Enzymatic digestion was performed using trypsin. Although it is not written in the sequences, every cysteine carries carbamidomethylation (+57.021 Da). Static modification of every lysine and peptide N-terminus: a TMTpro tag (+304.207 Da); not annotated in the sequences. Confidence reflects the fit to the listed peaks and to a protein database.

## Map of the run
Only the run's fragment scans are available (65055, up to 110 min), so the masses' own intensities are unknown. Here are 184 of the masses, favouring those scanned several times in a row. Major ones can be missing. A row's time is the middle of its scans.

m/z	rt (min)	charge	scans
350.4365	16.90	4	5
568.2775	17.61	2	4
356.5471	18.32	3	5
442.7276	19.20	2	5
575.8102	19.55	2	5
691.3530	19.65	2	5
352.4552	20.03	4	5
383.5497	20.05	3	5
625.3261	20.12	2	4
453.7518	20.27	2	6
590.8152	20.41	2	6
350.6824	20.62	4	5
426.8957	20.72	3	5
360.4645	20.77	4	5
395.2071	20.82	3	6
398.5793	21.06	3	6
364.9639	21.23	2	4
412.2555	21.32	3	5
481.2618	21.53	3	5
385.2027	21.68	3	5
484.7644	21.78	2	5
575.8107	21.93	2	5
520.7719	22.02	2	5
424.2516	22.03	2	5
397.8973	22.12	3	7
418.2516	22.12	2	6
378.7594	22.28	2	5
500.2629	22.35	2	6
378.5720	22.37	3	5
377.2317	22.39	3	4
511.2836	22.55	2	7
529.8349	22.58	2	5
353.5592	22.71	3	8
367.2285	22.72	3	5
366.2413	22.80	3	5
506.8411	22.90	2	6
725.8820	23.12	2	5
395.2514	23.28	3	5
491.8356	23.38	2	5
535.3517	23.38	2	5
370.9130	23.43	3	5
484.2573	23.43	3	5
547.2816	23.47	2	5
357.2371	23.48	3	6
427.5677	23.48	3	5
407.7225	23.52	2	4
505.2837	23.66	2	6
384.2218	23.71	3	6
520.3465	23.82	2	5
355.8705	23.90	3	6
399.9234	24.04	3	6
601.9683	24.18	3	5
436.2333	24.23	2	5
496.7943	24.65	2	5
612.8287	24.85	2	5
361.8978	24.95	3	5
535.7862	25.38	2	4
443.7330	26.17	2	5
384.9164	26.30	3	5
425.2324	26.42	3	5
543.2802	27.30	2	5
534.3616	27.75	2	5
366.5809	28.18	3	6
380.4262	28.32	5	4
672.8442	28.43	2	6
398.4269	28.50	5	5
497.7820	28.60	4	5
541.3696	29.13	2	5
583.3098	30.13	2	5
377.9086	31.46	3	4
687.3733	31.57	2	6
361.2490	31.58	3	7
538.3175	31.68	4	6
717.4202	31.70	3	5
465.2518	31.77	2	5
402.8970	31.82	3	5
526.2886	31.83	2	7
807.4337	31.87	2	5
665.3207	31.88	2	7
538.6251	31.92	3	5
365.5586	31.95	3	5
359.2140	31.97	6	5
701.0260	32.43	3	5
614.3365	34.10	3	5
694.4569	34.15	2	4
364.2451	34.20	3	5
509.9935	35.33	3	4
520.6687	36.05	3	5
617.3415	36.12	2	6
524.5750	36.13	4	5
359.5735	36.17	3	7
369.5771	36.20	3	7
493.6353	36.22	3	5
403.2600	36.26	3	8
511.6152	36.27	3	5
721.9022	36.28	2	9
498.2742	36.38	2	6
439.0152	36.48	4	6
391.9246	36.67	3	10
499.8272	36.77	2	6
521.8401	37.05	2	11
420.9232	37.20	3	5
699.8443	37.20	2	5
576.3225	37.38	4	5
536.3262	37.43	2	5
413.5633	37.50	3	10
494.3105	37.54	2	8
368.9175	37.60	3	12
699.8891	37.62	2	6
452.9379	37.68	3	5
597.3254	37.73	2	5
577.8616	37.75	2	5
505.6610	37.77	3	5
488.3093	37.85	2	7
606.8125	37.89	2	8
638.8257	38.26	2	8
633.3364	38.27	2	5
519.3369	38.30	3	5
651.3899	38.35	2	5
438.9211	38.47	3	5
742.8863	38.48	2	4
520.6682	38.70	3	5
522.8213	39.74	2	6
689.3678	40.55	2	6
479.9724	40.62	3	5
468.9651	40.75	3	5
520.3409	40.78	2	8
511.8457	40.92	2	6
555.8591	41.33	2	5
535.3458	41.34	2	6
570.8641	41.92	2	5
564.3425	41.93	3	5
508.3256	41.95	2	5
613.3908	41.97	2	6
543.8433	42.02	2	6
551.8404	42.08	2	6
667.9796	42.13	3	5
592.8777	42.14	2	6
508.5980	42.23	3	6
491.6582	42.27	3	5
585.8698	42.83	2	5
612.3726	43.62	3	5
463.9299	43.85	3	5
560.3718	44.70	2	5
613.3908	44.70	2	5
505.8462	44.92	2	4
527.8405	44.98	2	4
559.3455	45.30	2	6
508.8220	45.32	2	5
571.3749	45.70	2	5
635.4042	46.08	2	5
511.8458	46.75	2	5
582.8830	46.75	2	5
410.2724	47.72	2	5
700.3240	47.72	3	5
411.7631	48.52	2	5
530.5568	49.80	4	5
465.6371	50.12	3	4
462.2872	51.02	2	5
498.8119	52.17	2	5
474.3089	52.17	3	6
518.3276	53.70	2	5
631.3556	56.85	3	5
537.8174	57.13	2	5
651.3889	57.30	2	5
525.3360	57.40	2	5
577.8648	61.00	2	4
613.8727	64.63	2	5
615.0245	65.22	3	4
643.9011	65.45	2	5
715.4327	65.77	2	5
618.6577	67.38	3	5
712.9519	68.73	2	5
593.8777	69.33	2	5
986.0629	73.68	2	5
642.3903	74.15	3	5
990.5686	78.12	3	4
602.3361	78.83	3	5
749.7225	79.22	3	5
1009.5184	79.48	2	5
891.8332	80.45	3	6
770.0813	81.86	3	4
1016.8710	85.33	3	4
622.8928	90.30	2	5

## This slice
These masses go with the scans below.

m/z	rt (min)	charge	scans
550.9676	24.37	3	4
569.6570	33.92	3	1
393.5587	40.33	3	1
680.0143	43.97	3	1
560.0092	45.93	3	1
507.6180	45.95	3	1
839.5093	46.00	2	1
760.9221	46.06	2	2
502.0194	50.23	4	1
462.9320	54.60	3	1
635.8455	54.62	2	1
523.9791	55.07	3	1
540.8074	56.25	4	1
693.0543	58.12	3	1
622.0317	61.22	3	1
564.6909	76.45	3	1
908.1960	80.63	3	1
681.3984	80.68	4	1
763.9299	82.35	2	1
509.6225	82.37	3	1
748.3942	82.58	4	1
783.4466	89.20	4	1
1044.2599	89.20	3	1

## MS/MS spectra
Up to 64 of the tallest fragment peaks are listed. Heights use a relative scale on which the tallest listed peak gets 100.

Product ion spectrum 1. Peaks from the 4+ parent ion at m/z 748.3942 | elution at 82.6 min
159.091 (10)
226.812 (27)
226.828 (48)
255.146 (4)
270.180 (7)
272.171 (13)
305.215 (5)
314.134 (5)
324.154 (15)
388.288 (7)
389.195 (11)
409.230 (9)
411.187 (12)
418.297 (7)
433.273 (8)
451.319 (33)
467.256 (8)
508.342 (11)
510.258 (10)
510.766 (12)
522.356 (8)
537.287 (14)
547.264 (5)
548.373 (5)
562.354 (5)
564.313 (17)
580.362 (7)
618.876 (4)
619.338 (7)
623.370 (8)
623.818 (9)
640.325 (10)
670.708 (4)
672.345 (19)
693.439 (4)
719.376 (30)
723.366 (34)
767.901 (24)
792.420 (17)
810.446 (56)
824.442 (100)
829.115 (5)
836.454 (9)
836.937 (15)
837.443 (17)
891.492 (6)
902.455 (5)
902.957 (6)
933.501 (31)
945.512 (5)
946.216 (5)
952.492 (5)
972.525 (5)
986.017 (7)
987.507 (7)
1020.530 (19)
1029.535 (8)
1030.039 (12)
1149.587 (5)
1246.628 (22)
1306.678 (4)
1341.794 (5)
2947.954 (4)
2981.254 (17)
Peptide call: GAMLDVFNREPLPPESPLWQHPR
ID confidence: 0.99
Runners-up: none
Peak labels: [(159.09, "imm W"), (255.15, "y2-NH3"), (272.17, "y2"), (305.22, "cleaved tag"), (314.13, "int. PES"), (324.15, "int. PPE"), (409.23, "y3"), (411.19, "int. PPES"), (433.27, "b2"), (467.26, "y7^2+"), (510.77, "y8^2+"), (537.29, "y4"), (547.26, "int. FNRE"), (564.31, "b3"), (623.82, "y10^2+"), (640.33, "y21^4+"), (672.35, "y11^2+"), (719.38, "b10^2+"), (723.37, "y5"), (767.90, "b11^2+"), (792.42, "b5"), (824.44, "b12^2+"), (836.45, "y6"), (891.49, "b6"), (933.50, "y7"), (986.02, "b15^2+"), (1020.53, "y8"), (1029.54, "b16^2+"), (1030.04, "b16^2+ isotope"), (1149.59, "y9"), (1246.63, "y10")]

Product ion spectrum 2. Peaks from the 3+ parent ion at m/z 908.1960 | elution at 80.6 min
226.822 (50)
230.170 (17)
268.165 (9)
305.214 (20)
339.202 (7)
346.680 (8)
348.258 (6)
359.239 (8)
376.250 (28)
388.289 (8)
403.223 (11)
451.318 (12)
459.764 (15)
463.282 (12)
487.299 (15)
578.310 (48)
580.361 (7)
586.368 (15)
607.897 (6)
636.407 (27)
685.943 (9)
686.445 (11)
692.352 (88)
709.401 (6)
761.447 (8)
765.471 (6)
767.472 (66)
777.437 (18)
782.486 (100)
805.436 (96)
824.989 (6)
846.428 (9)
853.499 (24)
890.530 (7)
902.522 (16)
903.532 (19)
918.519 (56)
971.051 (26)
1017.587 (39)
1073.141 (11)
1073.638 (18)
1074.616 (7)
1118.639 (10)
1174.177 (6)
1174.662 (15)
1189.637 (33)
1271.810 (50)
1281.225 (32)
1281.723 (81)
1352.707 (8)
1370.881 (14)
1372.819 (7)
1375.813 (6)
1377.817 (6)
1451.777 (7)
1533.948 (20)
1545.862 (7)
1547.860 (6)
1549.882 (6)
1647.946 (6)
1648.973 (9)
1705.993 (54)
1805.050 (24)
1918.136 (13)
Peptide call: ASDNILVGDYVGKPVVQALR
ID confidence: 0.99
Runners-up: none
Peak labels: [(305.21, "cleaved tag"), (348.26, "a1"), (359.24, "y3"), (376.25, "b1"), (463.28, "b2"), (487.30, "y4"), (578.31, "b3"), (586.37, "y5"), (607.90, "y8^2+"), (636.41, "y9^2+"), (685.94, "y10^2+"), (686.45, "y10^2+ isotope"), (692.35, "b4"), (765.47, "y7-NH3"), (767.47, "y11^2+"), (777.44, "a5"), (782.49, "y7"), (805.44, "b5"), (824.99, "y12^2+"), (853.50, "y13^2+"), (890.53, "a6"), (902.52, "prec-NH3^3+"), (918.52, "b6"), (971.05, "b13^2+"), (1017.59, "b7"), (1073.14, "y17^2+"), (1073.64, "y17^2+ isotope"), (1074.62, "b8"), (1118.64, "b16^2+"), (1174.18, "y19^2+"), (1189.64, "b9"), (1271.81, "y9"), (1352.71, "b10"), (1370.88, "y10"), (1451.78, "b11"), (1533.95, "y11"), (1648.97, "y12"), (1705.99, "y13"), (1805.05, "y14"), (1918.14, "y15")]

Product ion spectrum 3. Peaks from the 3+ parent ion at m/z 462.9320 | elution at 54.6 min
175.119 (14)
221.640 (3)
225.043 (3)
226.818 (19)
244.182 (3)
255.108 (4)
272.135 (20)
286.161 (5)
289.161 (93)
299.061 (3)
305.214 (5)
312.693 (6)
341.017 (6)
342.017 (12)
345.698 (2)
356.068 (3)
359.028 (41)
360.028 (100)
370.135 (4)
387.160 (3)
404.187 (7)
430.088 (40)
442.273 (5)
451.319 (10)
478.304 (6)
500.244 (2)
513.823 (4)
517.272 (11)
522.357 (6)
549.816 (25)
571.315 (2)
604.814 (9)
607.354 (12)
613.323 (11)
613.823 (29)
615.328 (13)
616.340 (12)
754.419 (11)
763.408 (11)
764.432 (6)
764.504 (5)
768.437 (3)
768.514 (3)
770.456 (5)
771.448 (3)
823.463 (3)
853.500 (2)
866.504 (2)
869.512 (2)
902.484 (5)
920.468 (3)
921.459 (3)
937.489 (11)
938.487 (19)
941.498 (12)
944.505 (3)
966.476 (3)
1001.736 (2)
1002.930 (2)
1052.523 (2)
Peptide call: YRFVIDNR
ID confidence: 0.99
Runners-up: none
Peak labels: [(175.12, "y1"), (272.14, "y2-NH3"), (289.16, "y2"), (305.21, "cleaved tag"), (312.69, "b2^2+"), (387.16, "y3-NH3"), (404.19, "y3"), (500.24, "y4-NH3"), (517.27, "y4"), (549.82, "b6^2+"), (607.35, "b2-NH3"), (616.34, "y5"), (754.42, "b3-NH3"), (763.41, "y6"), (771.45, "b3"), (902.48, "y7-NH3")]

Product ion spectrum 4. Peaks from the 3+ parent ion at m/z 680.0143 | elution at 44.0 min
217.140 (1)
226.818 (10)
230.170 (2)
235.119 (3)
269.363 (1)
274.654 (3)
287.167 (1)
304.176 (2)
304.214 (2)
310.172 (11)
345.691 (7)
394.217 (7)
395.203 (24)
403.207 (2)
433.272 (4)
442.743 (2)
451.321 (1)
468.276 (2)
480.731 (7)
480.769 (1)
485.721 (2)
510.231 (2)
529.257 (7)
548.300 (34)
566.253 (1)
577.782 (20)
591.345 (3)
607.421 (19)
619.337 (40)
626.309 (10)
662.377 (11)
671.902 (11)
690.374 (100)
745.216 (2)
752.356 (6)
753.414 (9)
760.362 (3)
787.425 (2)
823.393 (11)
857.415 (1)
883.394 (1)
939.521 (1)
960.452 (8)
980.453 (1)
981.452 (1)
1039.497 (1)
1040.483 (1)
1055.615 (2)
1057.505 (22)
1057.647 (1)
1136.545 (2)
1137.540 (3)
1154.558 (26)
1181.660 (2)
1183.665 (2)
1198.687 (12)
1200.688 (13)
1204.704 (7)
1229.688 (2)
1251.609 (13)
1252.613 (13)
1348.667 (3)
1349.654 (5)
Peptide call: QDAAPPPPHAIEDGYR
ID confidence: 0.99
Runners-up: none
Peak labels: [(235.12, "int. PH"), (395.20, "y3"), (403.21, "int. PPHA"), (433.27, "b1"), (480.73, "y8^2+"), (510.23, "y4"), (529.26, "y9^2+"), (548.30, "b2"), (577.78, "y10^2+"), (591.35, "a3"), (619.34, "b3"), (626.31, "y11^2+"), (662.38, "a4"), (690.37, "b4"), (752.36, "y6"), (787.43, "b5"), (823.39, "y7"), (960.45, "y8"), (1039.50, "y9-H2O"), (1040.48, "y9-NH3"), (1057.51, "y9"), (1136.55, "y10-H2O"), (1137.54, "y10-NH3"), (1154.56, "y10"), (1251.61, "y11"), (1252.61, "y11 isotope"), (1348.67, "y12")]

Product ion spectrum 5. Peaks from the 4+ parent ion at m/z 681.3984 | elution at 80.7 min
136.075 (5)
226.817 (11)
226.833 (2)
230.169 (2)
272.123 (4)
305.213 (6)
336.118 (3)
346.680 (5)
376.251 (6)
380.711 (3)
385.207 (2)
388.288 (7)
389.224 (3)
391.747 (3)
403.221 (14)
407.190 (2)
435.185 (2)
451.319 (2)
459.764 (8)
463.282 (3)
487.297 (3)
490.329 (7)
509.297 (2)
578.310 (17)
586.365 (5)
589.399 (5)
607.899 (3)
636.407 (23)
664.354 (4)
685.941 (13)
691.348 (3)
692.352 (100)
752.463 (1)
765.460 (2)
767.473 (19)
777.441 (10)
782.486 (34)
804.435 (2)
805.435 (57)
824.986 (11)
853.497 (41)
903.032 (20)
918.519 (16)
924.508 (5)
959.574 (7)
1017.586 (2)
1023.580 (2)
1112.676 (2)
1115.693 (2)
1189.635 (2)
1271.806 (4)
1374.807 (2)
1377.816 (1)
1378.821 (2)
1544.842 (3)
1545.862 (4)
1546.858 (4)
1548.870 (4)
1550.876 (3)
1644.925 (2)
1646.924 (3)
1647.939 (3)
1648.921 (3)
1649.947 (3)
The same neutral mass as scan 2, at another charge and at about the same time. Shared peaks include that scan's y7, y8^2+, y9, y9^2+, y10^2+, y11^2+, y12^2+ and y13^2+.
Peptide call: ASDNILVGDYVGKPVVQALR
ID confidence: 0.99
Runners-up: none
Peak labels: [(136.08, "imm Y"), (272.12, "int. VGD"), (305.21, "cleaved tag"), (336.12, "int. GDY"), (376.25, "b1"), (385.21, "int. LVGD"), (391.75, "y7^2+"), (435.19, "int. VGDY"), (463.28, "b2"), (487.30, "y4"), (490.33, "int. GK"), (578.31, "b3"), (586.37, "y5"), (589.40, "int. VGK"), (607.90, "y8^2+"), (636.41, "y9^2+"), (664.35, "a4"), (685.94, "y10^2+"), (692.35, "b4"), (752.46, "int. YVGK"), (765.46, "y7-NH3"), (767.47, "y11^2+"), (777.44, "a5"), (782.49, "y7"), (805.44, "b5"), (824.99, "y12^2+"), (853.50, "y13^2+"), (903.03, "y14^2+"), (918.52, "b6"), (959.57, "y15^2+"), (1017.59, "b7"), (1189.64, "b9"), (1271.81, "y9")]

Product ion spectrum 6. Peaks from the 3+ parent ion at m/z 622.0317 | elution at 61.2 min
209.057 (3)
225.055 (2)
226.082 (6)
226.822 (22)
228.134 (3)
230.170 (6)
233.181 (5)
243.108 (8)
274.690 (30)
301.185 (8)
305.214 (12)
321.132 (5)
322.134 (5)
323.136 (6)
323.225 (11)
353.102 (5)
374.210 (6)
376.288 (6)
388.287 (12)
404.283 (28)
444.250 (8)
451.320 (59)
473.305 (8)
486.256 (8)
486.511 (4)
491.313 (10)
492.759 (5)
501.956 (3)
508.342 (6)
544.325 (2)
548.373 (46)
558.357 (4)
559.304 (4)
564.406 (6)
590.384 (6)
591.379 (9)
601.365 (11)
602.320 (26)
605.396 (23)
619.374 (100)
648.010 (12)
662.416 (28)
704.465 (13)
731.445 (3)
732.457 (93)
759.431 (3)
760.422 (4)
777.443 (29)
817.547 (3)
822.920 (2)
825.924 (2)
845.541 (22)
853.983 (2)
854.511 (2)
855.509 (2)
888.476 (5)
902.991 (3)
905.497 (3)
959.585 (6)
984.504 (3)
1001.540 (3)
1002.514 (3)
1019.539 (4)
Peptide call: VSQLINQN[+0.9840]GGPK
ID confidence: 0.99
Runners-up: none
Peak labels: [(228.13, "int. IN"), (243.11, "int. NQ"), (274.69, "y2^2+"), (305.21, "cleaved tag"), (376.29, "a1"), (404.28, "b1"), (451.32, "y1"), (473.31, "b2-H2O"), (491.31, "b2"), (548.37, "y2"), (591.38, "a3"), (601.37, "b3-H2O"), (605.40, "y3"), (619.37, "b3"), (662.42, "y4"), (704.47, "a4"), (732.46, "b4"), (760.42, "y5-NH3"), (777.44, "y5"), (817.55, "a5"), (845.54, "b5"), (888.48, "y6-NH3"), (905.50, "y6"), (959.59, "b6"), (1002.51, "y7-NH3"), (1019.54, "y7")]

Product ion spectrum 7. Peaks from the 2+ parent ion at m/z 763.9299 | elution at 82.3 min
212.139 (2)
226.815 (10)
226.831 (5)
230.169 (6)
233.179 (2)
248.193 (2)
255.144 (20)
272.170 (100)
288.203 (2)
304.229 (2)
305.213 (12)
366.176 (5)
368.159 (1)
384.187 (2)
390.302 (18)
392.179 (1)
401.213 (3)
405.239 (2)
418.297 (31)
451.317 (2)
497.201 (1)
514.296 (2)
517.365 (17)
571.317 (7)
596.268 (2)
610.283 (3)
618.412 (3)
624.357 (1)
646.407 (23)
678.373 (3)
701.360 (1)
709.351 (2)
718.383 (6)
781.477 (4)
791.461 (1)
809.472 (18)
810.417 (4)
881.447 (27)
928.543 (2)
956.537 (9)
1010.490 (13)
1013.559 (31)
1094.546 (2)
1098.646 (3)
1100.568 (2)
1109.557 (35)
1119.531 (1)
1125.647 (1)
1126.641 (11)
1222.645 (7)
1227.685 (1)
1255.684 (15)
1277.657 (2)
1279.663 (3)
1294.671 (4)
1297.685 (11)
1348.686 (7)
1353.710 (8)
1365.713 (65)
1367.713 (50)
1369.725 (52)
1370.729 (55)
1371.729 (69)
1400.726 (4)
Peptide call: IVEYFGIEPR
ID confidence: 0.99
Runners-up: none
Peak labels: [(255.14, "y2-NH3"), (272.17, "y2"), (305.21, "cleaved tag"), (368.16, "int. YFG"), (384.19, "y3-NH3"), (390.30, "a1"), (392.18, "int. VEY"), (401.21, "y3"), (418.30, "b1"), (497.20, "int. EYFG"), (514.30, "y4"), (517.37, "b2"), (571.32, "y5"), (618.41, "a3"), (646.41, "b3"), (701.36, "y6-NH3"), (718.38, "y6"), (781.48, "a4"), (791.46, "b4-H2O"), (809.47, "b4"), (881.45, "y7"), (928.54, "a5"), (956.54, "b5"), (1010.49, "y8"), (1013.56, "b6"), (1098.65, "a7"), (1109.56, "y9"), (1126.64, "b7"), (1227.69, "a8"), (1255.68, "b8")]

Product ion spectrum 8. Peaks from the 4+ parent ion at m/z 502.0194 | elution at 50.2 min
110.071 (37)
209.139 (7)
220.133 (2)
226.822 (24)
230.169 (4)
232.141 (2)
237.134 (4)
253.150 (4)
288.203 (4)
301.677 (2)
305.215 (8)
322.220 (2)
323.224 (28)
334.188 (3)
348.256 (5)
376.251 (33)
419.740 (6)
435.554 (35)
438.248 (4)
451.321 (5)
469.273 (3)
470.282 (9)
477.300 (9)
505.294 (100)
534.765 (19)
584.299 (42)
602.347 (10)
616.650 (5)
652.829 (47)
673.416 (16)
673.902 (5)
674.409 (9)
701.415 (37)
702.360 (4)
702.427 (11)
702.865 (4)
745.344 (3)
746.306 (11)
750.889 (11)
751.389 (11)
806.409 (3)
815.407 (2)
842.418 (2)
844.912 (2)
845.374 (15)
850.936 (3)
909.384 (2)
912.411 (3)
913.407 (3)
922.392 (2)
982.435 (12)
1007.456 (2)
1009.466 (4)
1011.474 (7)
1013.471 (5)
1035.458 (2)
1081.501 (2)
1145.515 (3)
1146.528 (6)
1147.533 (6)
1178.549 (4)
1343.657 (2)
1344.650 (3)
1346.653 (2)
Peptide call: AEPVAAAEQVM[+15.9949]VK and a calcium ion in place of two protons (+37.947 Da), position not fixed by the fragments
ID confidence: 0.90
Runners-up: none
Peak labels: [(305.22, "cleaved tag"), (348.26, "a1"), (376.25, "b1"), (451.32, "y1"), (477.30, "a2"), (505.29, "b2"), (602.35, "b3"), (652.83, "y9^2+"), (673.42, "a4"), (701.42, "b4"), (702.36, "y10^2+"), (702.87, "y10^2+ isotope"), (750.89, "y11^2+"), (751.39, "y11^2+ isotope"), (806.41, "y12-H2O^2+"), (815.41, "y12^2+")]

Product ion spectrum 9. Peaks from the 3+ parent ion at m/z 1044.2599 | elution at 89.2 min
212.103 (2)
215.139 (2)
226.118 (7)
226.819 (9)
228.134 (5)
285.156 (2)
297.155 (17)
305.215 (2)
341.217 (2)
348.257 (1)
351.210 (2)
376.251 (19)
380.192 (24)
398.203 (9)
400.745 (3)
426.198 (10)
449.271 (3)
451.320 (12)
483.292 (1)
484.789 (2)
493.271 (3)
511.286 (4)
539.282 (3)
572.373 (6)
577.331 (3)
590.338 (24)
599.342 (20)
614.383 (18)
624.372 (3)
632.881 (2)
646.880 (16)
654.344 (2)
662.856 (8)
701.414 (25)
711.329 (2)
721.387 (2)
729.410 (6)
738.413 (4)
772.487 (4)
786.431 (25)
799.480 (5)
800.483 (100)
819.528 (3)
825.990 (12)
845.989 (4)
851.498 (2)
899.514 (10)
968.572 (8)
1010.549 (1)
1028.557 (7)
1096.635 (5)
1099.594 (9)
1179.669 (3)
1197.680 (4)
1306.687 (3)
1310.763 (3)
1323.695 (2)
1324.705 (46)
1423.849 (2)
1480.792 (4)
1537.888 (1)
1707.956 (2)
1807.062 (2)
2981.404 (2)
Peptide call: APVEVPAQTLLNLGVPQAEIGDYK
ID confidence: 0.99
Runners-up: none
Peak labels: [(215.14, "int. TL"), (226.12, "int. PQ"), (228.13, "int. LN"), (285.16, "int. NLG"), (297.16, "int. PAQ"), (305.22, "cleaved tag"), (341.22, "int. LLN"), (348.26, "a1"), (376.25, "b1"), (398.20, "int. PAQT"), (426.20, "int. PQAE"), (451.32, "y1"), (511.29, "int. PAQTL"), (539.28, "int. PQAEI"), (572.37, "b3"), (614.38, "y2"), (624.37, "int. PAQTLL"), (654.34, "y9-NH3^2+"), (662.86, "y9^2+"), (701.41, "b4"), (729.41, "y3"), (772.49, "a5"), (786.43, "y4"), (800.48, "b5"), (899.51, "y5"), (968.57, "b7"), (1010.55, "y6-H2O"), (1028.56, "y6"), (1096.64, "b8"), (1099.59, "y7"), (1179.67, "b9-H2O"), (1197.68, "b9"), (1306.69, "y9-H2O"), (1310.76, "b10"), (1324.71, "y9"), (1423.85, "b11"), (1480.79, "y11"), (1537.89, "b12"), (1807.06, "b15")]

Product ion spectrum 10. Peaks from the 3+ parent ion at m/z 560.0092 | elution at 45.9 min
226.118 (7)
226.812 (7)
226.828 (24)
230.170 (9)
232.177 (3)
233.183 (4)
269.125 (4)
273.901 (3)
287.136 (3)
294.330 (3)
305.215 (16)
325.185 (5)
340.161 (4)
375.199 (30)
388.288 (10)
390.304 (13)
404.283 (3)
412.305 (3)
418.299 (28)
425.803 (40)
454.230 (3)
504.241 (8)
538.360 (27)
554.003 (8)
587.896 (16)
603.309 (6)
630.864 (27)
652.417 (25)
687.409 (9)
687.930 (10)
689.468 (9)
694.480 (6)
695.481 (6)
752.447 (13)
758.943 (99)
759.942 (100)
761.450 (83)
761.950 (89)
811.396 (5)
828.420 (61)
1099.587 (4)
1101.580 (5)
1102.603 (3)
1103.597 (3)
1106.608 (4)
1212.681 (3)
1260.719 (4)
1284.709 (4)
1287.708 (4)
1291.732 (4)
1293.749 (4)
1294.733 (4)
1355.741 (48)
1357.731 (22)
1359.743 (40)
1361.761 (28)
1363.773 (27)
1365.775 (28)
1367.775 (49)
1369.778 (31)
Peptide call: IKPQVEAER
ID confidence: 0.99
Runners-up: none
Peak labels: [(287.14, "y2-NH3"), (305.22, "cleaved tag"), (325.19, "int. PQV"), (375.20, "y3"), (390.30, "a1"), (418.30, "b1"), (425.80, "b2^2+"), (454.23, "int. PQVE"), (504.24, "y4"), (538.36, "b4^2+"), (554.00, "prec-H2O^3+"), (587.90, "b5^2+"), (603.31, "y5"), (630.86, "y8^2+"), (652.42, "b6^2+"), (687.93, "b7^2+"), (752.45, "b8^2+"), (811.40, "y7-NH3"), (828.42, "y7"), (1260.72, "y8")]

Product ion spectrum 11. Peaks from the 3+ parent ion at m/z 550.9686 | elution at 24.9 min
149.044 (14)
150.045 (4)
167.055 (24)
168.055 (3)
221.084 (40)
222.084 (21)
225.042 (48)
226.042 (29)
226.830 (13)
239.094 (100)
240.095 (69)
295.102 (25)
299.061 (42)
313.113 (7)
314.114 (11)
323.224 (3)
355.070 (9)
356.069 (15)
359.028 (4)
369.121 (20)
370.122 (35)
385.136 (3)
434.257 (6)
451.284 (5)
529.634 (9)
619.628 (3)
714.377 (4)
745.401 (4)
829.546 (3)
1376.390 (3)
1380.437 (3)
Peptide call: unknown

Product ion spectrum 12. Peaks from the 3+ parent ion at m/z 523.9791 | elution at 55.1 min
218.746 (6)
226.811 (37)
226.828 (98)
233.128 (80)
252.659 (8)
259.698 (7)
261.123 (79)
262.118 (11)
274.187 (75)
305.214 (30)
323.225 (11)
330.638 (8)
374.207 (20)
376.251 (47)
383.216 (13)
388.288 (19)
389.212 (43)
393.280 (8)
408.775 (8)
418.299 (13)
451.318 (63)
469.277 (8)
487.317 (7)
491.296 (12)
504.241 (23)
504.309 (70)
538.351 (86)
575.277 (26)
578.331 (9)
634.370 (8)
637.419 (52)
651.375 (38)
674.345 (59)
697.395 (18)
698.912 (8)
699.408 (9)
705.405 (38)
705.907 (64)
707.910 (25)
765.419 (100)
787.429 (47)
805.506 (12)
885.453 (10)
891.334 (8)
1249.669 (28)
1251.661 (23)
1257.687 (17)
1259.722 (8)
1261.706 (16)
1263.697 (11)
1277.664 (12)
Peptide call: AQFNPAVSK
ID confidence: 0.99
Runners-up: none
Peak labels: [(305.21, "cleaved tag"), (376.25, "b1"), (451.32, "y1"), (504.31, "b2"), (538.35, "y2"), (637.42, "y3"), (651.38, "b3"), (765.42, "b4"), (805.51, "y5")]

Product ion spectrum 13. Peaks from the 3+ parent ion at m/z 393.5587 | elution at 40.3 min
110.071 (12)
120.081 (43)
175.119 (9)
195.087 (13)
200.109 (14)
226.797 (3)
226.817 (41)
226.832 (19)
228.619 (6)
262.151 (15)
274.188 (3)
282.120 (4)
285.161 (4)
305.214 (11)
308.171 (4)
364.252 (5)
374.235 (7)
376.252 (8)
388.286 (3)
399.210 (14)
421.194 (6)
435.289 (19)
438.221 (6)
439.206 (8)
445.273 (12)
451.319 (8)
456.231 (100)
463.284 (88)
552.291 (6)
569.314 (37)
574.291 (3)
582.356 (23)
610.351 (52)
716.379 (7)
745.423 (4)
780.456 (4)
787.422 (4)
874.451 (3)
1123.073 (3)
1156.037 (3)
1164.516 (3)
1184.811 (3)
Peptide call: SAFLGHSR
ID confidence: 0.99
Runners-up: none
Peak labels: [(110.07, "imm H"), (120.08, "imm F"), (175.12, "y1"), (195.09, "int. GH"), (200.11, "y3^2+"), (228.62, "y4^2+"), (262.15, "y2"), (282.12, "int. GHS"), (285.16, "y5^2+"), (305.21, "cleaved tag"), (308.17, "int. LGH"), (364.25, "a1"), (399.21, "y3"), (435.29, "a2"), (438.22, "y4-H2O"), (439.21, "y4-NH3"), (445.27, "b2-H2O"), (456.23, "y4"), (463.28, "b2"), (552.29, "y5-NH3"), (569.31, "y5"), (582.36, "a3"), (610.35, "b3"), (716.38, "y6"), (780.46, "b5"), (787.42, "y7")]

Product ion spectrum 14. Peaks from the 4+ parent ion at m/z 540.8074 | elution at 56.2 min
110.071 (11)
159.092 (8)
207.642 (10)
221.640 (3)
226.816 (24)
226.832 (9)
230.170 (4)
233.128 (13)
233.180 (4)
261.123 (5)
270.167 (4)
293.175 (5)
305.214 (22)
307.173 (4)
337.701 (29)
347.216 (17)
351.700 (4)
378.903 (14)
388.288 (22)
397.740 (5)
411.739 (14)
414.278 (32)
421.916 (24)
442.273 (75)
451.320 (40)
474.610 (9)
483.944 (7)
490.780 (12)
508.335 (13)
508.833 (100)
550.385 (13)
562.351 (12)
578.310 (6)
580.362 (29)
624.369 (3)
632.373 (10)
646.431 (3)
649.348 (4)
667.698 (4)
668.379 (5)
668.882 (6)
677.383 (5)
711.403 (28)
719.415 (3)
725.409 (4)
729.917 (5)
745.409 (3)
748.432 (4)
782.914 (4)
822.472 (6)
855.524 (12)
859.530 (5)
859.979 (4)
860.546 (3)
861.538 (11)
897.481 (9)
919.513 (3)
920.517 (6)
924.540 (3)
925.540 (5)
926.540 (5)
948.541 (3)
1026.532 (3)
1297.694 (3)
Peptide call: HPYKEWMEK
ID confidence: 0.99
Runners-up: none
Peak labels: [(110.07, "imm H"), (159.09, "imm W"), (221.64, "b1^2+"), (233.13, "int. PY-CO"), (261.12, "int. PY"), (270.17, "b2^2+"), (305.21, "cleaved tag"), (351.70, "b3^2+"), (378.90, "b4^3+"), (414.28, "a1"), (421.92, "b5^3+"), (442.27, "b1"), (451.32, "y1"), (483.94, "b6^3+"), (562.35, "y2-H2O"), (580.36, "y2"), (632.37, "b5^2+"), (711.40, "y3"), (725.41, "b6^2+"), (729.92, "y6^2+"), (748.43, "int. KEW"), (822.47, "int. PYKE"), (859.98, "y8^2+"), (897.48, "y4"), (1026.53, "y5")]

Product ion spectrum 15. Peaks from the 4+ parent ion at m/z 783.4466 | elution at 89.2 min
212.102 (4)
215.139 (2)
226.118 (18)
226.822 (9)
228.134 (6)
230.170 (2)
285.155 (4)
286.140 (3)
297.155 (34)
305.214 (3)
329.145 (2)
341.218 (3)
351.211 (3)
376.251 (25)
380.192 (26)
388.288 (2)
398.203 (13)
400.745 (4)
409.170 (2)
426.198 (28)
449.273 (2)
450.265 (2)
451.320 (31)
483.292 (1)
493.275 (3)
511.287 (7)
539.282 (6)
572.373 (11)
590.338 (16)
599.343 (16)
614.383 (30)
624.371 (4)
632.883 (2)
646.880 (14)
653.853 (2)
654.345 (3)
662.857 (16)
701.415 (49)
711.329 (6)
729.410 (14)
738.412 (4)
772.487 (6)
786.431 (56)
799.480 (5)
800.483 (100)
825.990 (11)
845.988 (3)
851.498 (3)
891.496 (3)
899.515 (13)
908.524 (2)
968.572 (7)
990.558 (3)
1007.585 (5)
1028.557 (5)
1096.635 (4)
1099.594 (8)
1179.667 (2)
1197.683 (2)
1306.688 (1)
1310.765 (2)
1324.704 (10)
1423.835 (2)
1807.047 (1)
Same neutral mass as scan 9, at another charge and at about the same time. Recurring here: that scan's y2, y3, y4, y5, y6, y7, y9 and y9^2+.
Peptide call: APVEVPAQTLLNLGVPQAEIGDYK
ID confidence: 0.99
Runners-up: none
Peak labels: [(215.14, "int. TL"), (226.12, "int. PQ"), (228.13, "int. LN"), (285.16, "int. NLG"), (286.14, "int. IGD"), (297.16, "int. PAQ"), (305.21, "cleaved tag"), (329.15, "int. QAE"), (341.22, "int. LLN"), (376.25, "b1"), (398.20, "int. PAQT"), (426.20, "int. PQAE"), (450.27, "y5^2+"), (451.32, "y1"), (511.29, "int. PAQTL"), (539.28, "int. PQAEI"), (572.37, "b3"), (614.38, "y2"), (624.37, "int. PAQTLL"), (653.85, "y9-H2O^2+"), (654.35, "y9-NH3^2+"), (662.86, "y9^2+"), (701.42, "b4"), (729.41, "y3"), (772.49, "a5"), (786.43, "y4"), (800.48, "b5"), (899.52, "y5"), (968.57, "b7"), (1028.56, "y6"), (1096.64, "b8"), (1099.59, "y7"), (1179.67, "b9-H2O"), (1197.68, "b9"), (1306.69, "y9-H2O"), (1310.77, "b10"), (1324.70, "y9"), (1423.84, "b11")]

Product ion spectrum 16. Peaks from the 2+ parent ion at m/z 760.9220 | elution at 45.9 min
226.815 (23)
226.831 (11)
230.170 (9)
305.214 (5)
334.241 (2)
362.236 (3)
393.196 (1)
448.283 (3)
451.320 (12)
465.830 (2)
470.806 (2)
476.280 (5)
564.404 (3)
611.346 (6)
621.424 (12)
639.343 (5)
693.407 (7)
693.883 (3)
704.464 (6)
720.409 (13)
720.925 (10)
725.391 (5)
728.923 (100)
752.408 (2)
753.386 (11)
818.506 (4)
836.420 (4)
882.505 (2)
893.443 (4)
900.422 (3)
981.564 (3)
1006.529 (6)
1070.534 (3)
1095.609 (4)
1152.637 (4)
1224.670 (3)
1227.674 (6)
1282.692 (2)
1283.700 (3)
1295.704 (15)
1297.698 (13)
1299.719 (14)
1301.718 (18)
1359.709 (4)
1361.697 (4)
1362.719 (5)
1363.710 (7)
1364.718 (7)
Peptide call: GNYNM[+15.9949]GLK
ID confidence: 0.99
Runners-up: none
Peak labels: [(305.21, "cleaved tag"), (334.24, "a1"), (362.24, "b1"), (448.28, "a2"), (451.32, "y1"), (476.28, "b2"), (564.40, "y2"), (611.35, "a3"), (621.42, "y3"), (639.34, "b3"), (704.46, "y4-CH4SO"), (725.39, "a4"), (728.92, "prec-CH4SO^2+"), (752.41, "prec-NH3^2+"), (753.39, "b4"), (818.51, "y5-CH4SO"), (836.42, "b5-CH4SO"), (882.51, "y5"), (893.44, "b6-CH4SO"), (900.42, "b5"), (981.56, "y6-CH4SO"), (1006.53, "b7-CH4SO"), (1070.53, "b7"), (1095.61, "y7-CH4SO")]

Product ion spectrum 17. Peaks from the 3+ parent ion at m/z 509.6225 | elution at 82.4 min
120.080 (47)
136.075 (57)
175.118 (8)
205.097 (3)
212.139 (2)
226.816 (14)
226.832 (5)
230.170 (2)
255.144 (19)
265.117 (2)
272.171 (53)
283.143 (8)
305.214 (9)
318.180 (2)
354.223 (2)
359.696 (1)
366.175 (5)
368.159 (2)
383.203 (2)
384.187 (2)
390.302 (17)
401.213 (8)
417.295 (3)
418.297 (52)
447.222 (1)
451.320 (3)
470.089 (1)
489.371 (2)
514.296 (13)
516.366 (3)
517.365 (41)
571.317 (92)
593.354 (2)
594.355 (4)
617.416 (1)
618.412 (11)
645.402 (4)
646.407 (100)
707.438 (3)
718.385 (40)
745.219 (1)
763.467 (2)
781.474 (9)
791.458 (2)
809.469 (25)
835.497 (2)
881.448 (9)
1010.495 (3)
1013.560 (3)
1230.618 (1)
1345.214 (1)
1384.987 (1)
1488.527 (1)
Same neutral mass as scan 7, at another charge and at about the same time. Shared peaks include scan 7's b6, y2, y3, y4, y5, y6, y7 and y8.
Peptide call: IVEYFGIEPR
ID confidence: 0.99
Runners-up: none
Peak labels: [(120.08, "imm F"), (136.08, "imm Y"), (175.12, "y1"), (205.10, "int. FG"), (255.14, "y2-NH3"), (272.17, "y2"), (305.21, "cleaved tag"), (318.18, "int. FGI"), (359.70, "y6^2+"), (368.16, "int. YFG"), (383.20, "y3-H2O"), (384.19, "y3-NH3"), (390.30, "a1"), (401.21, "y3"), (418.30, "b1"), (447.22, "int. FGIE"), (489.37, "a2"), (514.30, "y4"), (517.37, "b2"), (571.32, "y5"), (618.41, "a3"), (646.41, "b3"), (718.39, "y6"), (781.47, "a4"), (791.46, "b4-H2O"), (809.47, "b4"), (881.45, "y7"), (1010.50, "y8"), (1013.56, "b6")]

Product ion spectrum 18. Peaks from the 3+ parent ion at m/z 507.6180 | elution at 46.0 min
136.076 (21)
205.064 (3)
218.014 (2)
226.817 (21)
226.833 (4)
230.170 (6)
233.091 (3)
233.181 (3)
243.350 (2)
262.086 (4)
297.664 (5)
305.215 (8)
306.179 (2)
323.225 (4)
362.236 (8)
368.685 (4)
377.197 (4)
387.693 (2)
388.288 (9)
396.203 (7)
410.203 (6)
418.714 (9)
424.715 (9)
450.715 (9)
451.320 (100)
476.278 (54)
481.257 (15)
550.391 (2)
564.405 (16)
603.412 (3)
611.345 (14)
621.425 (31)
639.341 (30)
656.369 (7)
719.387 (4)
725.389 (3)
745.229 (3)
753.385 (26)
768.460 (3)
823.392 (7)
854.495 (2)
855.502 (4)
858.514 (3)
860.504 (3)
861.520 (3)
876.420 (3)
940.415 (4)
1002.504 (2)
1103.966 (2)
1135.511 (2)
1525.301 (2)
The same neutral mass as scan 16, at another charge and at about the same time. Shared peaks include that scan's b1, b2, b3, b4, y1, y2 and y3.
Peptide call: GNYNM[+15.9949]GLK
ID confidence: 0.99
Runners-up: none
Peak labels: [(136.08, "imm Y"), (205.06, "int. M[+15.9949]G"), (262.09, "int. NM[+15.9949]"), (305.22, "cleaved tag"), (362.24, "b1"), (451.32, "y1"), (476.28, "b2"), (564.41, "y2"), (603.41, "y3-H2O"), (611.35, "a3"), (621.43, "y3"), (639.34, "b3"), (725.39, "a4"), (753.39, "b4"), (768.46, "y4"), (940.42, "b6-NH3")]

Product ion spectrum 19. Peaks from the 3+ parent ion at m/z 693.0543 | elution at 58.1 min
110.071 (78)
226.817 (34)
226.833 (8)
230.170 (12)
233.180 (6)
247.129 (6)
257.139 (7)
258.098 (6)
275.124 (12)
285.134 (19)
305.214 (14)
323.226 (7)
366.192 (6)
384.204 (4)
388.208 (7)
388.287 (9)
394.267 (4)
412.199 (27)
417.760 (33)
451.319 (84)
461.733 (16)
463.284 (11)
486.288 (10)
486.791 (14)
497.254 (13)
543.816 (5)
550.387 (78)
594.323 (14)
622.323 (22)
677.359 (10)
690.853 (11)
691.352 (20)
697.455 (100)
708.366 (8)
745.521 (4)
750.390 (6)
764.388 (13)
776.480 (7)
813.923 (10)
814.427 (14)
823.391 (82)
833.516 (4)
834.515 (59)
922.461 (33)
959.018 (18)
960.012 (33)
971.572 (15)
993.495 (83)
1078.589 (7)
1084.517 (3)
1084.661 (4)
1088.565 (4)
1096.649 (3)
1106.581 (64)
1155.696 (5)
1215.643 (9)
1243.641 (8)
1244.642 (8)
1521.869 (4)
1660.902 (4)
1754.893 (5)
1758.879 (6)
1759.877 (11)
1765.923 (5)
Peptide call: GTMNDVALHHFVK
ID confidence: 0.99
Runners-up: none
Peak labels: [(110.07, "imm H"), (247.13, "int. HH-CO"), (257.14, "int. HF-CO"), (275.12, "int. HH"), (285.13, "int. HF"), (305.21, "cleaved tag"), (384.20, "int. HFV"), (388.21, "int. LHH"), (417.76, "y4^2+"), (451.32, "y1"), (463.28, "b2"), (486.29, "y5^2+"), (550.39, "y2"), (594.32, "b3"), (622.32, "b9^2+"), (690.85, "b10^2+"), (697.46, "y3"), (708.37, "b4"), (764.39, "b11^2+"), (813.92, "b12^2+"), (814.43, "b12^2+ isotope"), (823.39, "b5"), (834.52, "y4"), (922.46, "b6"), (971.57, "y5"), (993.50, "b7"), (1078.59, "a8"), (1084.66, "y6"), (1088.57, "b8-H2O"), (1106.58, "b8"), (1155.70, "y7"), (1215.64, "a9"), (1243.64, "b9"), (1244.64, "b9 isotope")]

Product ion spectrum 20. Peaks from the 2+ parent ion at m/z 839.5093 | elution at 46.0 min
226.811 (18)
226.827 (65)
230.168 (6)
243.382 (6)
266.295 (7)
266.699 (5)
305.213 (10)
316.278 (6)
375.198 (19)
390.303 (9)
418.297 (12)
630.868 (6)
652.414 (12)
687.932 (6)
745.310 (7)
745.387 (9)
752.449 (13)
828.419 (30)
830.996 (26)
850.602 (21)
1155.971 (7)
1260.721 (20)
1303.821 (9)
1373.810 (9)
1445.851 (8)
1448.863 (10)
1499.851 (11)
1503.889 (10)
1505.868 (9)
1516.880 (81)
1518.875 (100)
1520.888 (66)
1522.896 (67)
The same neutral mass as scan 10, at another charge and at about the same time. Recurring here: that scan's b1, b6^2+, b7^2+, b8^2+, y3, y7, y8 and y8^2+.
Peptide call: IKPQVEAER
ID confidence: 0.98
Runners-up: none
Peak labels: [(305.21, "cleaved tag"), (375.20, "y3"), (390.30, "a1"), (418.30, "b1"), (630.87, "y8^2+"), (652.41, "b6^2+"), (687.93, "b7^2+"), (752.45, "b8^2+"), (828.42, "y7"), (831.00, "prec-NH3^2+"), (850.60, "b2"), (1260.72, "y8"), (1303.82, "b6"), (1503.89, "b8")]

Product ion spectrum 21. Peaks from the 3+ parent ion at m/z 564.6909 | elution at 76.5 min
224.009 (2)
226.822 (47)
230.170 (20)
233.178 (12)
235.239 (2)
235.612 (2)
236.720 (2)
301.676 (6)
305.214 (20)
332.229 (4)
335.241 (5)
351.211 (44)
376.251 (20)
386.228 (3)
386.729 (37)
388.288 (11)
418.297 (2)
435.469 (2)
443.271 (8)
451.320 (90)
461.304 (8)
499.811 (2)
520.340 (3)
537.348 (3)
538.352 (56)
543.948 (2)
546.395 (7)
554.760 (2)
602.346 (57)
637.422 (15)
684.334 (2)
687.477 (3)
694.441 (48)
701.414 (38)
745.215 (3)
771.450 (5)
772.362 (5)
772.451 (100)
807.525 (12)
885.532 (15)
Peptide call: APEVAILGVSK
ID confidence: 0.99
Runners-up: none
Peak labels: [(305.21, "cleaved tag"), (376.25, "b1"), (451.32, "y1"), (520.34, "y2-H2O"), (537.35, "y8-NH3^2+"), (538.35, "y2"), (602.35, "b3"), (637.42, "y3"), (694.44, "y4"), (701.41, "b4"), (772.45, "b5"), (807.53, "y5"), (885.53, "b6")]

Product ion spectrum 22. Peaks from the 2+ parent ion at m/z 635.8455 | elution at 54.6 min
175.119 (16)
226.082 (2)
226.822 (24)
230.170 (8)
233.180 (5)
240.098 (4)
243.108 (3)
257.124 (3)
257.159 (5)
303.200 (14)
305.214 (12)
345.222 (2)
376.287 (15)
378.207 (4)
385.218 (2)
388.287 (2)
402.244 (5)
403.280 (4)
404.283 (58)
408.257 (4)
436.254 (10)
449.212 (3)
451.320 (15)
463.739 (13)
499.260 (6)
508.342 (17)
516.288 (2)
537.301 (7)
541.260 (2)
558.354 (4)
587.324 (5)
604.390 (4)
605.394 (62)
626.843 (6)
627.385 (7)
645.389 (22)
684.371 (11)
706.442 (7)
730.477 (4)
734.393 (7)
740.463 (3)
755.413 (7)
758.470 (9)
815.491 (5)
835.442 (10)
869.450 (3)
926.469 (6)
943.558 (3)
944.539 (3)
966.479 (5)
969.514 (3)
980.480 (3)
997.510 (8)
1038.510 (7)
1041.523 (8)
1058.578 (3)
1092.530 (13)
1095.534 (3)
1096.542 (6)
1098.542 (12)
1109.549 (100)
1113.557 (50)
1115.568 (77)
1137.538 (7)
Peptide call: MTFANGAVR
ID confidence: 0.99
Runners-up: none
Peak labels: [(175.12, "y1"), (257.16, "y2-NH3"), (305.21, "cleaved tag"), (345.22, "y3"), (385.22, "y4-NH3"), (402.24, "y4"), (408.26, "a1"), (436.25, "b1"), (499.26, "y5-NH3"), (516.29, "y5"), (537.30, "b2"), (587.32, "y6"), (626.84, "prec-H2O^2+"), (684.37, "b3"), (734.39, "y7"), (755.41, "b4"), (835.44, "y8"), (869.45, "b5"), (926.47, "b6"), (969.51, "a7"), (980.48, "b7-NH3"), (997.51, "b7")]

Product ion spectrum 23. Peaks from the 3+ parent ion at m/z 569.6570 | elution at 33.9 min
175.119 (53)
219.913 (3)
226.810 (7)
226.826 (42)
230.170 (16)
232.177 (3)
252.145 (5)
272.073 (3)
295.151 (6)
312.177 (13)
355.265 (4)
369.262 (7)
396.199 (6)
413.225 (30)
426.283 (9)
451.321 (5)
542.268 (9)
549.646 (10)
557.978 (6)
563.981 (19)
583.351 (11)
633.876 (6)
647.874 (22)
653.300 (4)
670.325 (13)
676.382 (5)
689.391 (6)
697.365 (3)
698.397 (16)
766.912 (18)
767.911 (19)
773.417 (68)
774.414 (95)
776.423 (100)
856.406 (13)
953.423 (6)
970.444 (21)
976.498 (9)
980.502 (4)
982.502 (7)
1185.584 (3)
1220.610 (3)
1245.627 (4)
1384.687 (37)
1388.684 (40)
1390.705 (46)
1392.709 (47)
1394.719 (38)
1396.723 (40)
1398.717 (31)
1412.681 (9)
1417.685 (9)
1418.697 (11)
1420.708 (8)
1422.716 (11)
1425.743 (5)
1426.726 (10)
Peptide call: KNWQETHR
ID confidence: 0.99
Runners-up: none
Peak labels: [(175.12, "y1"), (295.15, "y2-NH3"), (312.18, "y2"), (369.26, "b1^2+"), (396.20, "y3-NH3"), (413.23, "y3"), (426.28, "b2^2+"), (542.27, "y4"), (563.98, "prec-NH3^3+"), (583.35, "b4^2+"), (647.87, "b5^2+"), (653.30, "y5-NH3"), (670.33, "y5"), (689.39, "b6-H2O^2+"), (698.40, "b6^2+"), (856.41, "y6"), (953.42, "y7-NH3"), (970.44, "y7")]

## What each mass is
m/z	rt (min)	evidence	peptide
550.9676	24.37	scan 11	unassigned
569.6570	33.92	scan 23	KNWQETHR
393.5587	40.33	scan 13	SAFLGHSR
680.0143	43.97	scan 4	QDAAPPPPHAIEDGYR
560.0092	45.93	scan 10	IKPQVEAER
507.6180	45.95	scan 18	GNYNM[+15.9949]GLK
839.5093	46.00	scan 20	IKPQVEAER
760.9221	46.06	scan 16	GNYNM[+15.9949]GLK
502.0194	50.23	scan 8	AEPVAAAEQVM[+15.9949]VK with a calcium ion in place of two protons (+37.947 Da); the site is not settled
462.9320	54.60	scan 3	YRFVIDNR
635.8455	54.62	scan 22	MTFANGAVR
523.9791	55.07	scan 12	AQFNPAVSK
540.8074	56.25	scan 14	HPYKEWMEK
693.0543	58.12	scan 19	GTMNDVALHHFVK
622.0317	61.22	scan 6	VSQLINQN[+0.9840]GGPK
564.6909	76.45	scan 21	APEVAILGVSK
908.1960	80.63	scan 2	ASDNILVGDYVGKPVVQALR
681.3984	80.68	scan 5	ASDNILVGDYVGKPVVQALR
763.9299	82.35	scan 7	IVEYFGIEPR
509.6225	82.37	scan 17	IVEYFGIEPR
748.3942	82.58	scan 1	GAMLDVFNREPLPPESPLWQHPR
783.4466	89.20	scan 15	APVEVPAQTLLNLGVPQAEIGDYK
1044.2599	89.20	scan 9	APVEVPAQTLLNLGVPQAEIGDYK